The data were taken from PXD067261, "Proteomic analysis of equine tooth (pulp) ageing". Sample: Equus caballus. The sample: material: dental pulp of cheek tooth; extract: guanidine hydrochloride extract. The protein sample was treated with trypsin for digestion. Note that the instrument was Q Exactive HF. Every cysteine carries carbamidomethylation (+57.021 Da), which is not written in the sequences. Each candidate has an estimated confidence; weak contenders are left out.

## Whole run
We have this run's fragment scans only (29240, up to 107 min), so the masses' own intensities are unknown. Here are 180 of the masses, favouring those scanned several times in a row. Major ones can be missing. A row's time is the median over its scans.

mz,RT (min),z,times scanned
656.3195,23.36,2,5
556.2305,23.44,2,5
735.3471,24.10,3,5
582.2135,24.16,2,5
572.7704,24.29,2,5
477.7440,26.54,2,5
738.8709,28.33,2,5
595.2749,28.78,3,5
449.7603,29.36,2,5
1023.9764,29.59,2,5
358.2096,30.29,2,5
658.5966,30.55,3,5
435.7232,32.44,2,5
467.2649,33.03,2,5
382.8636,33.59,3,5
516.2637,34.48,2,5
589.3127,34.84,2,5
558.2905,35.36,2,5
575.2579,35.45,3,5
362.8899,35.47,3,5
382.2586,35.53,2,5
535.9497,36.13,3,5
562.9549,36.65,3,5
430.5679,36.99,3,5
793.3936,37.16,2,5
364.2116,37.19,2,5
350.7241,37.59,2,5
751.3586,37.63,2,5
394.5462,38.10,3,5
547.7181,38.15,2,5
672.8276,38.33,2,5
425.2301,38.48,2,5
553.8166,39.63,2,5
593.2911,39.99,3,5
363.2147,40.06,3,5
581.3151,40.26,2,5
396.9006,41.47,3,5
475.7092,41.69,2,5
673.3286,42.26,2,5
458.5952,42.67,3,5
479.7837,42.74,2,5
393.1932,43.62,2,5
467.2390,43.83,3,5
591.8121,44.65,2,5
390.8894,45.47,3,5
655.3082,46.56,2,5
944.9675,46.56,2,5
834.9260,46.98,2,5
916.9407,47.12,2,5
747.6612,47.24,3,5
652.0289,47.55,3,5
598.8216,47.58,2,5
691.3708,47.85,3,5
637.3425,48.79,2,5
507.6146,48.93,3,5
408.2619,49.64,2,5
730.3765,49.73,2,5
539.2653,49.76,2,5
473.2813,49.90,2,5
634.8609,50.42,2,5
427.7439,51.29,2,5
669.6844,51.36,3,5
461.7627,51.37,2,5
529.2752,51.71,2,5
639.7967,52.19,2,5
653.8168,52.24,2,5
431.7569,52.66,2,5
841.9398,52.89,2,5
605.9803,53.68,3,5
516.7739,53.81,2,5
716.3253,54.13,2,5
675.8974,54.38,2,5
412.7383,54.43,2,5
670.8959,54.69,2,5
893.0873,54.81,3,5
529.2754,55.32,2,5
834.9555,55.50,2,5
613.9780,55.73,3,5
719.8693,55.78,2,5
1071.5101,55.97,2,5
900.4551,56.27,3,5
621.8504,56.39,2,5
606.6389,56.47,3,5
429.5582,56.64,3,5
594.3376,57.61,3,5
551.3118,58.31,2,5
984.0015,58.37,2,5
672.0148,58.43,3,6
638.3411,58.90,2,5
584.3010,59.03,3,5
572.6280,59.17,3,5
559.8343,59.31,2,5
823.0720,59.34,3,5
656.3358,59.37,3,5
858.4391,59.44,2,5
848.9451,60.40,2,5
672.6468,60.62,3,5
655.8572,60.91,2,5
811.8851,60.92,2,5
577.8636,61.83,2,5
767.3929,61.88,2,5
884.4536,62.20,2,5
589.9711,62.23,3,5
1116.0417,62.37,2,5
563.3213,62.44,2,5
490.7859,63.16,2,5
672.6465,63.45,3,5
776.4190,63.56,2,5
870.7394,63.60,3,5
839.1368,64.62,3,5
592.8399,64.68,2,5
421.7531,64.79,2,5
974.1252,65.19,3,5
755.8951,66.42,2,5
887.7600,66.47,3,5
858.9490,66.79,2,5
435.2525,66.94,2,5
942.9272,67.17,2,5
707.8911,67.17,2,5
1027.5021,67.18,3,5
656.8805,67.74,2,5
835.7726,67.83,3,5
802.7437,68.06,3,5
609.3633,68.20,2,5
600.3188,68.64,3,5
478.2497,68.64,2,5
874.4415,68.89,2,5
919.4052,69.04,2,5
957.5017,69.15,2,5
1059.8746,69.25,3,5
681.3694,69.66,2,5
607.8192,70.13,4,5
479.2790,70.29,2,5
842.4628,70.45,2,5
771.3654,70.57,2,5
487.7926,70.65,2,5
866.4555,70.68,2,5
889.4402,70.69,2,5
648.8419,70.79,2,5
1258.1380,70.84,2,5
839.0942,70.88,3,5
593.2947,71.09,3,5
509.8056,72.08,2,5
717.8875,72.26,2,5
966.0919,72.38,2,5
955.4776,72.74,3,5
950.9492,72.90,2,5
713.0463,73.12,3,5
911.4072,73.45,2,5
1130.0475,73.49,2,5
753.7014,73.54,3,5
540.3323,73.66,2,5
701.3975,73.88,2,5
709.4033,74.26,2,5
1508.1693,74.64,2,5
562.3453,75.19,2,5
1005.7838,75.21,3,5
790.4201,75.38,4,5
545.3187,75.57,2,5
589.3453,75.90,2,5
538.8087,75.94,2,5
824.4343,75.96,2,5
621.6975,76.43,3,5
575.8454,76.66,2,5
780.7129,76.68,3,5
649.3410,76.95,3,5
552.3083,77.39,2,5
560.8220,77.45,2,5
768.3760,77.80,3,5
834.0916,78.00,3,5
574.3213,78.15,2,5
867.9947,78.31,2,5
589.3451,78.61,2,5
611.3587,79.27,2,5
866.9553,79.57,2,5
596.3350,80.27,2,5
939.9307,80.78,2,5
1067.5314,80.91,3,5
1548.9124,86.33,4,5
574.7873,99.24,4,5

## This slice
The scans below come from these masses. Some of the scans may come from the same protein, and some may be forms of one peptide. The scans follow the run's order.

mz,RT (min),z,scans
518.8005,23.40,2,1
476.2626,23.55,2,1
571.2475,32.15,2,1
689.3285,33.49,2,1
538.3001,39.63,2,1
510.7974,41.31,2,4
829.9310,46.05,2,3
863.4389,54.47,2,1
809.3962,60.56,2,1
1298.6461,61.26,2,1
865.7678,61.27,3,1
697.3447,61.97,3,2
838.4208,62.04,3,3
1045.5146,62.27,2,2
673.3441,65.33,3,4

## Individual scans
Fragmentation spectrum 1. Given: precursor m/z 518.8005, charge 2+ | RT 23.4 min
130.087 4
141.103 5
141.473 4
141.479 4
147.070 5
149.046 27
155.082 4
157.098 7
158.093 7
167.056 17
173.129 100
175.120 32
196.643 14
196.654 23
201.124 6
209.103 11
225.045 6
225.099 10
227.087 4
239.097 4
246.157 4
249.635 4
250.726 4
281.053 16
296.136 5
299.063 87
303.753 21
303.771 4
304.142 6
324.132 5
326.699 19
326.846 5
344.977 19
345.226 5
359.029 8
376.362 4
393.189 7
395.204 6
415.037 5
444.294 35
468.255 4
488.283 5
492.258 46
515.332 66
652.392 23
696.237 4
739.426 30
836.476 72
Marked peaks: 175.120 [y(1)]; 246.157 [y(2)]; 345.226 [y(3)]; 444.294 [y(4)]; 515.332 [y(5)]; 652.392 [y(6)]; 326.699 [y(6) 2+]; 739.426 [y(7)]; 836.476 [y(8)]; 201.124 [b(2)]; 158.093 [y(1)-NH3]; 173.129 [a(2)]; 209.103 [HA internal]; 225.099 [SH internal]; 296.136 [SHA internal]; 393.189 [PSHA internal]; 395.204 [SHAV internal]; 492.258 [PSHAV internal]
Interpretation: SIPSHAVVAR
How sure: 99%

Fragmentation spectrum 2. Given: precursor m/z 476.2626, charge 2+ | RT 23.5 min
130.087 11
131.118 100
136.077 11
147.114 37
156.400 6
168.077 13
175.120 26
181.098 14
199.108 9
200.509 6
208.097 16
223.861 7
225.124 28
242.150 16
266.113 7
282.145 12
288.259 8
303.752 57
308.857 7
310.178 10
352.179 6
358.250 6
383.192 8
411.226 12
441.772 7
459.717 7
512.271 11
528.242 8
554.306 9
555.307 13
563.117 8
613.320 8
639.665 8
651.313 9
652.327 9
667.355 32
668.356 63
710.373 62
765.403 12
Marked peaks: 147.114 [y(1)]; 310.178 [y(2)]; 411.226 [y(3)]; 512.271 [y(4)]; 613.320 [y(5)]; 710.373 [y(6)]; 242.150 [b(2)]; 130.087 [y(1)-NH3]; 225.124 [b(2)-NH3]; 136.077 [Y immonium]
Interpretation: LQPTTTYK
How sure: 99%

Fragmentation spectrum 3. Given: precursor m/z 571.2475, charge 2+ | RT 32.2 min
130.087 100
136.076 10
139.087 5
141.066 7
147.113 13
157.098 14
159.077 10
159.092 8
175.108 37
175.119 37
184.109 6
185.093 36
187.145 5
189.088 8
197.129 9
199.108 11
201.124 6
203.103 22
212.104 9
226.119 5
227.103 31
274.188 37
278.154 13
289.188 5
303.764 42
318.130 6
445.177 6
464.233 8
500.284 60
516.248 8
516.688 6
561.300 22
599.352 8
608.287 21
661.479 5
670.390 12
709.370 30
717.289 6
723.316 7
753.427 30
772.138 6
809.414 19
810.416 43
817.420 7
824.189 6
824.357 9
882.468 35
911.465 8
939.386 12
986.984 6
Marked peaks: 147.113 [y(1)]; 278.154 [y(2)]; 464.233 [y(3)]; 608.287 [y(5)]; 723.316 [y(6)]; 824.357 [y(7)]; 939.386 [y(8)]; 203.103 [b(2)]; 318.130 [b(3)]; 130.087 [y(1)-NH3]; 185.093 [b(2)-H2O]; 175.108 [a(2)]; 159.092 [W immonium]
Interpretation: TTDTDGSWMK
How sure: 99%
Another precursor seems to contribute: VPEM[+15.9949]AVPEVR (2+), giving 175.119 [y(1)]; 197.129 [b(2)]; 274.188 [y(2)]; 500.284 [y(4)]; 599.352 [y(5)]; 670.390 [y(6)]; 817.420 [y(7)]

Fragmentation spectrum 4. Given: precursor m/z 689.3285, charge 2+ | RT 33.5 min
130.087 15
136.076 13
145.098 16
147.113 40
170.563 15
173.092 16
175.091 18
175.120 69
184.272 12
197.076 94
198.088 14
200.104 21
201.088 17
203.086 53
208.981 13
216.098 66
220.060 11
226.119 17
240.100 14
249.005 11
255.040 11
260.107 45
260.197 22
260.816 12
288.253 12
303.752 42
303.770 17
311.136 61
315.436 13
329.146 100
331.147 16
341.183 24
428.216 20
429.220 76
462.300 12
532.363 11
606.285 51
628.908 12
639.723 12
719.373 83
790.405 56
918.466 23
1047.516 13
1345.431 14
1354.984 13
Marked peaks: 175.120 [y(1)]; 606.285 [y(6)]; 719.373 [y(7)]; 790.405 [y(8)]; 918.466 [y(9)]; 1047.516 [y(10)]; 203.086 [b(2)]; 260.107 [b(3)]; 331.147 [b(4)]; 175.091 [a(2)]; 198.088 [SAG-H2O internal]; 200.104 [AGA internal]; 216.098 [SAG internal]; 311.136 [AEQ-H2O internal]; 329.146 [AEQ internal]
Interpretation: MAGAEQALSSAGER
How sure: 99%

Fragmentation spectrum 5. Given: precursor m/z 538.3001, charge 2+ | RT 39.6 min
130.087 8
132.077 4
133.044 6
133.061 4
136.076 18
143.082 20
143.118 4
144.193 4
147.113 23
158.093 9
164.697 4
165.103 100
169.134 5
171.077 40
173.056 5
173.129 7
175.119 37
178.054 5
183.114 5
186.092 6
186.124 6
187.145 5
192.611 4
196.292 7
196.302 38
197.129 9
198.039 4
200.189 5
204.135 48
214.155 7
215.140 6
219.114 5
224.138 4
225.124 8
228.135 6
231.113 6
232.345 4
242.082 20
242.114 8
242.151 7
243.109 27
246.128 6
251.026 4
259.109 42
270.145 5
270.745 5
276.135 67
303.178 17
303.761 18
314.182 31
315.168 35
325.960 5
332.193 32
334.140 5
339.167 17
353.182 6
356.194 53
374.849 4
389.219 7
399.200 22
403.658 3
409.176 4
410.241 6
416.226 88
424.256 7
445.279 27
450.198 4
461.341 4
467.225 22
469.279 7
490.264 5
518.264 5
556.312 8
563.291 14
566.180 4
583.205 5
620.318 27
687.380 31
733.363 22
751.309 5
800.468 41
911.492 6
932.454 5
Marked peaks: 147.113 [y(1)]; 204.135 [y(2)]; 332.193 [y(3)]; 445.279 [y(4)]; 687.380 [y(6)]; 800.468 [y(7)]; 276.135 [b(2)]; 389.219 [b(3)]; 130.087 [y(1)-NH3]; 186.124 [y(2)-H2O]; 314.182 [y(3)-H2O]; 315.168 [y(3)-NH3]; 556.312 [y(5)-NH3]; 911.492 [y(8)-NH3]; 259.109 [b(2)-NH3]; 356.194 [QLN internal]; 469.279 [LNQL internal]
Interpretation: FQLNQLQGK
How sure: 99%

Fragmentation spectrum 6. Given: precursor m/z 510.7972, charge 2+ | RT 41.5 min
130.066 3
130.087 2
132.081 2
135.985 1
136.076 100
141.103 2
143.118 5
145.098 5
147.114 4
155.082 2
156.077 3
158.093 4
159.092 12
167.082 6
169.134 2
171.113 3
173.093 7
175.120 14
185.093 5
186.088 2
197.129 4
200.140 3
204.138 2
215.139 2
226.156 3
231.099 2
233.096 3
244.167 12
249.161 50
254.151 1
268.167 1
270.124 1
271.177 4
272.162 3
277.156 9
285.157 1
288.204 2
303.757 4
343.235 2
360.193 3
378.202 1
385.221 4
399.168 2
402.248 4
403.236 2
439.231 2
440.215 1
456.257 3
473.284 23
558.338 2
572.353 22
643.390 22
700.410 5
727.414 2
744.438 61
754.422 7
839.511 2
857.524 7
Marked peaks: 175.120 [y(1)]; 288.204 [y(2)]; 402.248 [y(3)]; 473.284 [y(4)]; 572.353 [y(5)]; 643.390 [y(6)]; 744.438 [y(7)]; 857.524 [y(8)]; 277.156 [b(2)]; 378.202 [b(3)]; 158.093 [y(1)-NH3]; 271.177 [y(2)-NH3]; 385.221 [y(3)-NH3]; 456.257 [y(4)-NH3]; 727.414 [y(7)-NH3]; 839.511 [y(8)-H2O]; 360.193 [b(3)-H2O]; 249.161 [a(2)]; 143.118 [AV-CO internal]; 145.098 [TA-CO internal]; 155.082 [TA-H2O internal]; 171.113 [AV internal]; 173.093 [TA internal]; 186.088 [AN internal]; 197.129 [LT-H2O internal]; 215.139 [LT internal]; 254.151 [TAV-H2O internal]; 272.162 [TAV internal]; 285.157 [VAN internal]; 136.076 [Y immonium]
Interpretation: YLTAVANLR
How sure: 99%

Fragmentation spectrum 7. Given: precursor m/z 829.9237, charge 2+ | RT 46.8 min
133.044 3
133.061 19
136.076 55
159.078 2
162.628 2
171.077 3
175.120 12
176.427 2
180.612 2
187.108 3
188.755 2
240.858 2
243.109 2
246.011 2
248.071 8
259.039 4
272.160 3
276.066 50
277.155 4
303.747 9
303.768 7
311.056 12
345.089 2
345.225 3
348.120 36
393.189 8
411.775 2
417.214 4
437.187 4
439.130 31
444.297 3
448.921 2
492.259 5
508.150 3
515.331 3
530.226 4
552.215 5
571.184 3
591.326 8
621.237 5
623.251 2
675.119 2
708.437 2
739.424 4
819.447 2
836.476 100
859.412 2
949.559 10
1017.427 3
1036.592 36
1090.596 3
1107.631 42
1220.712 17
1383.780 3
Relative to scan 1, this peptide measures about 622.25 Da heavier. Recurring here: scan 1's y(1), y(3), y(4), y(5), y(7) and y(8).
Marked peaks: 175.120 [y(1)]; 345.225 [y(3)]; 444.297 [y(4)]; 515.331 [y(5)]; 739.424 [y(7)]; 836.476 [y(8)]; 949.559 [y(9)]; 1036.592 [y(10)]; 1107.631 [y(11)]; 1220.712 [y(12)]; 1383.780 [y(13)]; 276.066 [b(2)]; 439.130 [b(3)]; 552.215 [b(4)]; 623.251 [b(5)]; 819.447 [y(8)-NH3]; 1090.596 [y(11)-NH3]; 248.071 [a(2)]; 159.078 [AS internal]; 272.160 [LAS internal]; 277.155 [YL internal]; 393.189 [PSHA internal]; 437.187 [CYL internal]; 492.259 [PSHAV internal]; 591.326 [PSHAVV internal]; 133.044 [C(cam) immonium]; 136.076 [Y immonium]
Interpretation: DCYLASIPSHAVVAR
How sure: 99%

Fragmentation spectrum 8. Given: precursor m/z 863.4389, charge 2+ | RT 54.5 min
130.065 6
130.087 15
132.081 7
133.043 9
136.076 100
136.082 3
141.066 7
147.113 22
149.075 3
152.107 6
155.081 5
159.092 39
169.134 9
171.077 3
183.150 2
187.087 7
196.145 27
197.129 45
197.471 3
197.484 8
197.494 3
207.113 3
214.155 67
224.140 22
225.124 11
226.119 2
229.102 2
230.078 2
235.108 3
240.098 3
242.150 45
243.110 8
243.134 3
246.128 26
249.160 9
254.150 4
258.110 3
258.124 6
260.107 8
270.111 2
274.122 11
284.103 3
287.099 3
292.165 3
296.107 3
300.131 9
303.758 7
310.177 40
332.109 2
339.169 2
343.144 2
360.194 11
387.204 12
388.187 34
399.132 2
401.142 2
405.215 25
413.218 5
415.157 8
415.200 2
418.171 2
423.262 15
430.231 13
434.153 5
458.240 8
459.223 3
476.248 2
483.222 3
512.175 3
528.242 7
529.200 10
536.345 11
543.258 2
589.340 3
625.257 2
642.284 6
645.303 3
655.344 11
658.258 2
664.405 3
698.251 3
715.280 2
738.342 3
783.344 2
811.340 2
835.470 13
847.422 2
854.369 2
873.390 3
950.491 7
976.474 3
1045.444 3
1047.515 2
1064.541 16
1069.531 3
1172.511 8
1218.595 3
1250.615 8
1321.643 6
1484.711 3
Marked peaks: 147.113 [y(1)]; 310.177 [y(2)]; 423.262 [y(3)]; 536.345 [y(4)]; 664.405 [y(5)]; 835.470 [y(7)]; 950.491 [y(8)]; 1064.541 [y(9)]; 1250.615 [y(10)]; 1321.643 [y(11)]; 1484.711 [y(12)]; 242.150 [b(2)]; 405.215 [b(3)]; 476.248 [b(4)]; 130.087 [y(1)-NH3]; 292.165 [y(2)-H2O]; 1047.515 [y(9)-NH3]; 224.140 [b(2)-H2O]; 225.124 [b(2)-NH3]; 387.204 [b(3)-H2O]; 388.187 [b(3)-NH3]; 458.240 [b(4)-H2O]; 459.223 [b(4)-NH3]; 645.303 [b(5)-NH3]; 873.390 [b(7)-H2O]; 1045.444 [b(9)-NH3]; 1172.511 [b(10)-H2O]; 214.155 [a(2)]; 207.113 [YA-CO internal]; 230.078 [ND internal]; 235.108 [YA internal]; 243.110 [NQ internal]; 258.124 [AW internal]; 287.099 [NDG internal]; 300.131 [GNQ internal]; 401.142 [NDGN internal]; 413.218 [GNQI internal]; 415.157 [DGNQ internal]; 136.076 [Y immonium]; 159.092 [W immonium]
Interpretation: QLYAWNDGNQIIYK
How sure: 99%

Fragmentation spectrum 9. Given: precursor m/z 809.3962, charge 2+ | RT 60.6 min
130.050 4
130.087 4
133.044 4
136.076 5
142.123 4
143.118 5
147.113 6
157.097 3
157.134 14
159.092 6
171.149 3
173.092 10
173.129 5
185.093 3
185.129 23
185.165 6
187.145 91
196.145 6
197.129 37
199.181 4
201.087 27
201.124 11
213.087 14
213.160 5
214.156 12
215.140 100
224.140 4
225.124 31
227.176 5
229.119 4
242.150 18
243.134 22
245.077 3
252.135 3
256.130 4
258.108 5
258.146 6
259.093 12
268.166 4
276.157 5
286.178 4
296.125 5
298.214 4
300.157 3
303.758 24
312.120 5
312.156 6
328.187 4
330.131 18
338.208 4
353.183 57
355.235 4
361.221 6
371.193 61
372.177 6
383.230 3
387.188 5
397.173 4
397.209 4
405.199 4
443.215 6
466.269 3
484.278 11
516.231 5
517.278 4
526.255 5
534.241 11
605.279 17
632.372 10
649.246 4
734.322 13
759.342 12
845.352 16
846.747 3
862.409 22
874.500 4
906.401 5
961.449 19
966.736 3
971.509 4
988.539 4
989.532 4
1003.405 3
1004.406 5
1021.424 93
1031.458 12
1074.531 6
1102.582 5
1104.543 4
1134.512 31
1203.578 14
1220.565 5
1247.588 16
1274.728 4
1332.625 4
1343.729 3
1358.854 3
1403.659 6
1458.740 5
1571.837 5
Marked peaks: 147.113 [y(1)]; 276.157 [y(2)]; 405.199 [y(3)]; 534.241 [y(4)]; 605.279 [y(5)]; 734.322 [y(6)]; 961.449 [y(8)]; 1074.531 [y(9)]; 1203.578 [y(10)]; 1332.625 [y(11)]; 1403.659 [y(12)]; 215.140 [b(2)]; 286.178 [b(3)]; 130.087 [y(1)-NH3]; 258.146 [y(2)-H2O]; 387.188 [y(3)-H2O]; 516.231 [y(4)-H2O]; 845.352 [y(7)-NH3]; 197.129 [b(2)-H2O]; 268.166 [b(3)-H2O]; 397.209 [b(4)-H2O]; 526.255 [b(5)-H2O]; 187.145 [a(2)]; 312.120 [AEE-H2O internal]; 330.131 [AEE internal]; 372.177 [EEL internal]; 443.215 [LAEE internal]
Interpretation: TLAEELVQEAEEEK
How sure: 99%
Another precursor seems to contribute: EISPDTTLLDLQNNEISELRK (3+), giving 243.134 [b(2)]; 632.372 [y(5)]; 874.500 [y(7)]; 988.539 [y(8)]; 1102.582 [y(9)]; 1343.729 [y(11)]; 1571.837 [y(13)]

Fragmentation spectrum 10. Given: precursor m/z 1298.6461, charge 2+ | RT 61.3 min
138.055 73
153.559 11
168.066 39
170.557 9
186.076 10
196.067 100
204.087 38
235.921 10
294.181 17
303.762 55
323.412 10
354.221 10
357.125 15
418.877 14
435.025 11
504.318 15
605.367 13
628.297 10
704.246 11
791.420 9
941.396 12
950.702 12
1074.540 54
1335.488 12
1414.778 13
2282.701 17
Marked peaks: 294.181 [y(2)]; 504.318 [y(4)]; 605.367 [y(5)]; 791.420 [y(7)]; 1074.540 [y(10)]; 1414.778 [y(13)]; 357.125 [b(3)-NH3]
Interpretation: QMNYSTNTQIQVLPEGGETPIFK via the M+1 peak
How sure: 85%
Alternatives: none of these, 15%

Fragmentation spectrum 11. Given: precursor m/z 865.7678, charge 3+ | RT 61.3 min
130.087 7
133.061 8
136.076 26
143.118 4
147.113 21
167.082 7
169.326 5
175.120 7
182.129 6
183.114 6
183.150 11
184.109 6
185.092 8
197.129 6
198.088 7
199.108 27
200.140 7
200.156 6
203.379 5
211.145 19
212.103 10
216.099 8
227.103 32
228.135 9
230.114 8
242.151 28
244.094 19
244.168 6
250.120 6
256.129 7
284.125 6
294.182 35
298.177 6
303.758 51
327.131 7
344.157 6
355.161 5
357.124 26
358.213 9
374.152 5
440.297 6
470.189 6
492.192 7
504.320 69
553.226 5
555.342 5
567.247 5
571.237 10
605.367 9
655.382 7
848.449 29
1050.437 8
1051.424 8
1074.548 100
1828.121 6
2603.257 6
Marked peaks: 147.113 [y(1)]; 294.182 [y(2)]; 504.320 [y(4)]; 605.367 [y(5)]; 848.449 [y(8)]; 1074.548 [y(10)]; 374.152 [b(3)]; 130.087 [y(1)-NH3]; 357.124 [b(3)-NH3]; 1050.437 [b(9)-H2O]; 1051.424 [b(9)-NH3]; 183.150 [LP-CO internal]; 198.088 [TN-H2O internal]; 199.108 [TP internal]; 200.140 [QV-CO internal]; 211.145 [LP internal]; 212.103 [TQ-H2O internal]; 216.099 [TN internal]; 227.103 [PE internal]; 228.135 [QV internal]; 230.114 [TQ internal]; 242.151 [QI internal]; 244.094 [EGG internal]; 284.125 [PEG internal]; 344.157 [NTQ internal]; 358.213 [PIF internal]; 470.189 [PEGGE internal]; 571.237 [PEGGET internal]; 136.076 [Y immonium]
Interpretation: QMNYSTNTQIQVLPEGGETPIFK
How sure: 90%

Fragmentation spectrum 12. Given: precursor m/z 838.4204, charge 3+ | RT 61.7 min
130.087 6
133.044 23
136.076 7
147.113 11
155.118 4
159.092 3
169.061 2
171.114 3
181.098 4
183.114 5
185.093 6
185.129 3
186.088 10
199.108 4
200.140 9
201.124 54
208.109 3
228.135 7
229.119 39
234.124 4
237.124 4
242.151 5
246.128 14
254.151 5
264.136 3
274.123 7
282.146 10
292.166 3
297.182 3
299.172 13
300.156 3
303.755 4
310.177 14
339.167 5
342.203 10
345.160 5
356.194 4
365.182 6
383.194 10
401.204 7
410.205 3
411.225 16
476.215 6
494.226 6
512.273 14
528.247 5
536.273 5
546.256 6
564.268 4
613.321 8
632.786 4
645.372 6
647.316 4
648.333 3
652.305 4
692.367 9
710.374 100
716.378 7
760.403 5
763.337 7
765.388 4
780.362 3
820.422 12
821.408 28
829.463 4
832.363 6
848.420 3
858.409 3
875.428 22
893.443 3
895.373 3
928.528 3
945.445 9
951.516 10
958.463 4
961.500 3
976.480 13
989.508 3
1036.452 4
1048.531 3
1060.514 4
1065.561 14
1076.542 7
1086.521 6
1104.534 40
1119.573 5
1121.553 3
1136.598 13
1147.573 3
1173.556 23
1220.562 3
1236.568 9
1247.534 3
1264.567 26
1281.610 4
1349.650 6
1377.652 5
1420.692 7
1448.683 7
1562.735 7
Compared with scan 2, this peptide measures about 1561.73 Da heavier. The peaks in common include that scan's y(1), y(2), y(3), y(4), y(5) and y(6).
Marked peaks: 147.113 [y(1)]; 310.177 [y(2)]; 411.225 [y(3)]; 512.273 [y(4)]; 613.321 [y(5)]; 710.374 [y(6)]; 951.516 [y(8)]; 1065.561 [y(9)]; 1136.598 [y(10)]; 1086.521 [y(18) 2+]; 229.119 [b(2)]; 342.203 [b(3)]; 645.372 [b(5)]; 760.403 [b(6)]; 875.428 [b(7)]; 976.480 [b(8)]; 1104.534 [b(9)]; 1264.567 [b(10)]; 632.786 [b(10) 2+]; 1377.652 [b(11)]; 1448.683 [b(12)]; 1562.735 [b(13)]; 130.087 [y(1)-NH3]; 292.166 [y(2)-H2O]; 692.367 [y(6)-H2O]; 820.422 [y(7)-H2O]; 821.408 [y(7)-NH3]; 1048.531 [y(9)-NH3]; 1119.573 [y(10)-NH3]; 858.409 [b(7)-NH3]; 958.463 [b(8)-H2O]; 1247.534 [b(10)-NH3]; 893.443 [b(15)-H2O 2+]; 201.124 [a(2)]; 1076.542 [a(9)]; 1236.568 [a(10)]; 1349.650 [a(11)]; 1420.692 [a(12)]; 171.114 [PT-CO internal]; 181.098 [PT-H2O internal]; 185.129 [LA internal]; 186.088 [AN internal]; 199.108 [PT internal]; 200.140 [NL-CO internal]; 228.135 [NL internal]; 242.151 [LQ internal]; 246.128 [CL-CO internal]; 274.123 [CL internal]; 282.146 [PTT-H2O internal]; 299.172 [LAN internal]; 300.156 [PTT internal]; 345.160 [CLA internal]; 356.194 [NLQ internal]; 401.204 [PTTT internal]; 564.268 [PTTTY internal]; 133.044 [C(cam) immonium]; 136.076 [Y immonium]
Interpretation: DLLFRDDTQCLANLQPTTTYK
How sure: 99%

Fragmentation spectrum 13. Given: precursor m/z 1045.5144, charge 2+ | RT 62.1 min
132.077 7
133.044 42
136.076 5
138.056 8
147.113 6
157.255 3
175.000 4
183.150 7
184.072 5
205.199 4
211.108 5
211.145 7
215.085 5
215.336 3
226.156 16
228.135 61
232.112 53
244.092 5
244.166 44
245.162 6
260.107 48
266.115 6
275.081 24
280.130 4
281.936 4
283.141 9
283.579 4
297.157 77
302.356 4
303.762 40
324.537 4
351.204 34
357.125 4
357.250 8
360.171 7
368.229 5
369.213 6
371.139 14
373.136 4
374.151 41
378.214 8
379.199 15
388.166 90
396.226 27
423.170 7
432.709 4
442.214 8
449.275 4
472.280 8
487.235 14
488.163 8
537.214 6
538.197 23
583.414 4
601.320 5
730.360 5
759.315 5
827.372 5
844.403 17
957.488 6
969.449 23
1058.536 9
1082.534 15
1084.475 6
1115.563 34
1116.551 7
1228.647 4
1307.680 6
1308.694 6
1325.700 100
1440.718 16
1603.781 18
Marked peaks: 147.113 [y(1)]; 244.166 [y(2)]; 357.250 [y(3)]; 472.280 [y(4)]; 601.320 [y(5)]; 730.360 [y(6)]; 844.403 [y(7)]; 957.488 [y(8)]; 1058.536 [y(9)]; 1115.563 [y(10)]; 1228.647 [y(11)]; 1325.700 [y(12)]; 1440.718 [y(13)]; 1603.781 [y(14)]; 228.135 [b(2)]; 388.166 [b(3)]; 487.235 [b(4)]; 226.156 [y(2)-H2O]; 827.372 [y(7)-NH3]; 1307.680 [y(12)-H2O]; 211.108 [b(2)-NH3]; 371.139 [b(3)-NH3]; 360.171 [a(3)]; 183.150 [PL-CO internal]; 211.145 [PL internal]; 232.112 [CV-CO internal]; 244.092 [NE internal]; 260.107 [CV internal]; 275.081 [NC internal]; 369.213 [PLGT internal]; 373.136 [NEE internal]; 374.151 [NCV internal]; 423.170 [CVY internal]; 488.163 [NEED internal]; 537.214 [NCVY internal]; 538.197 [CVYD internal]; 133.044 [C(cam) immonium]; 136.076 [Y immonium]; 1308.694 [y(12)-H2O 13C]
Interpretation: INCVYDPLGTINEEDLPK
How sure: 99%

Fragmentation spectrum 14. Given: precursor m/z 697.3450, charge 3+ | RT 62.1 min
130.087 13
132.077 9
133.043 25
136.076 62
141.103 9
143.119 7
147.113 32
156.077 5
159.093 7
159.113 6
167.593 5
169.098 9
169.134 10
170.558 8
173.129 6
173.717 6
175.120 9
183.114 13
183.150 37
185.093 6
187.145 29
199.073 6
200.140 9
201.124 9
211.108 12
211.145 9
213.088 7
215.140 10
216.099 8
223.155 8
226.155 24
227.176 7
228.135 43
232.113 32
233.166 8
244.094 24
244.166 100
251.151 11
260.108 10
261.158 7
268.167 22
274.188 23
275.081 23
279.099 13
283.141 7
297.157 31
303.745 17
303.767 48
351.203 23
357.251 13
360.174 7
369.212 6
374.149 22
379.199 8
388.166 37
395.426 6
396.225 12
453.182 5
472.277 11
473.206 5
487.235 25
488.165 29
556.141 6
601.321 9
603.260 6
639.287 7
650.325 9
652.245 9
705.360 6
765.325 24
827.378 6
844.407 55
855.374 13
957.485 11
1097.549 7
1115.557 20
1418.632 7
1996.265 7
The same neutral mass as scan 13, in a different charge state and at about the same time. Shared peaks include scan 13's y(1), y(2), y(3), y(4), y(5), y(7), y(8) and y(10).
Marked peaks: 147.113 [y(1)]; 244.166 [y(2)]; 357.251 [y(3)]; 472.277 [y(4)]; 601.321 [y(5)]; 844.407 [y(7)]; 957.485 [y(8)]; 1115.557 [y(10)]; 228.135 [b(2)]; 388.166 [b(3)]; 487.235 [b(4)]; 765.325 [b(6)]; 130.087 [y(1)-NH3]; 226.155 [y(2)-H2O]; 827.378 [y(7)-NH3]; 1097.549 [y(10)-H2O]; 211.108 [b(2)-NH3]; 200.140 [a(2)]; 360.174 [a(3)]; 268.167 [PLG internal]; 369.212 [PLGT internal]; 374.149 [NCV internal]; 488.165 [NEED internal]; 133.043 [C(cam) immonium]; 136.076 [Y immonium]
Interpretation: INCVYDPLGTINEEDLPK
How sure: 99%

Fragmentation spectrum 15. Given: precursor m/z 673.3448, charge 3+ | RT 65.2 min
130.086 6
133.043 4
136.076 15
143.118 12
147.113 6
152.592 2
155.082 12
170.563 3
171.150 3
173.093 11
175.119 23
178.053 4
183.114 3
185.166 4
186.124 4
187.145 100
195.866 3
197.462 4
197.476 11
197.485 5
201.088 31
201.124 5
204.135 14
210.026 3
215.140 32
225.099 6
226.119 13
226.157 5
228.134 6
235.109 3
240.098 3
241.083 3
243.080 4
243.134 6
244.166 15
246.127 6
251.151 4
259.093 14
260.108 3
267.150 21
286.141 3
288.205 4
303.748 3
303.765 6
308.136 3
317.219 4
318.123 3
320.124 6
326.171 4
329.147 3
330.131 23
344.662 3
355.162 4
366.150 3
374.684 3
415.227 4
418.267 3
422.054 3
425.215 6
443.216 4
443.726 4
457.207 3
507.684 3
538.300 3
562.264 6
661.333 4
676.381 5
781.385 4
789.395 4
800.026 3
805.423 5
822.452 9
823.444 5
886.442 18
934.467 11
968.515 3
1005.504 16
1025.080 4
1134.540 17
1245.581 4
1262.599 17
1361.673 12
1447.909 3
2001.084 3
Compared with scan 9, the neutral mass is about 400.23 Da heavier. The peaks in common include that scan's b(2). Shifted by that mass: scan 9's y(2) to 676.381 (y(5) here), y(3) to 805.423 (y(6) here), y(4) to 934.467 (y(7) here), y(5) to 1005.504 (y(8) here), y(6) to 1134.540 (y(9) here).
Marked peaks: 175.119 [y(1)]; 288.205 [y(2)]; 676.381 [y(5)]; 805.423 [y(6)]; 934.467 [y(7)]; 1005.504 [y(8)]; 1134.540 [y(9)]; 1262.599 [y(10)]; 1361.673 [y(11)]; 215.140 [b(2)]; 1245.581 [y(10)-NH3]; 187.145 [a(2)]; 329.147 [QEA internal]; 330.131 [AEE internal]; 443.216 [LAEE internal]
Interpretation: TLAEELVQEAEEEKMIR
How sure: 99%

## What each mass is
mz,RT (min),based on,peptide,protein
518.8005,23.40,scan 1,SIPSHAVVAR,TF
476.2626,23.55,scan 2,LQPTTTYK,TF
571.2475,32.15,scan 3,TTDTDGSWMK,OLFML1
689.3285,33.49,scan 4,MAGAEQALSSAGER,LAMB2
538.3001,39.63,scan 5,FQLNQLQGK,TF
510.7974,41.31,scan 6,YLTAVANLR,TF
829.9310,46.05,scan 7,DCYLASIPSHAVVAR,TF
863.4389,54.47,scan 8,QLYAWNDGNQIIYK,OLFML1
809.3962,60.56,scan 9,TLAEELVQEAEEEK,OLFML1
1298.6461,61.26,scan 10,QMNYSTNTQIQVLPEGGETPIFK via the M+1 peak,SCIN
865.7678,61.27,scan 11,QMNYSTNTQIQVLPEGGETPIFK,SCIN
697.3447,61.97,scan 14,INCVYDPLGTINEEDLPK,OLFML1
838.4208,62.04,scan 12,DLLFRDDTQCLANLQPTTTYK,TF
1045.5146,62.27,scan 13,INCVYDPLGTINEEDLPK,OLFML1
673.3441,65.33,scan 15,TLAEELVQEAEEEKMIR,OLFML1

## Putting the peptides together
- Scans 1, 2, 5, 6, 7 and 12: 6 peptides of Serotransferrin (TF, P27425). These scans cover residues 123-131, 261-275, 655-675 and 682-690 of its 706 residues.
- Scans 3, 8, 9, 13, 14 and 15: 5 peptides of Olfactomedin like 1 (OLFML1, F6QLR9). These scans cover residues 118-134, 170-179, 354-371 and 392-405 of its 415 residues.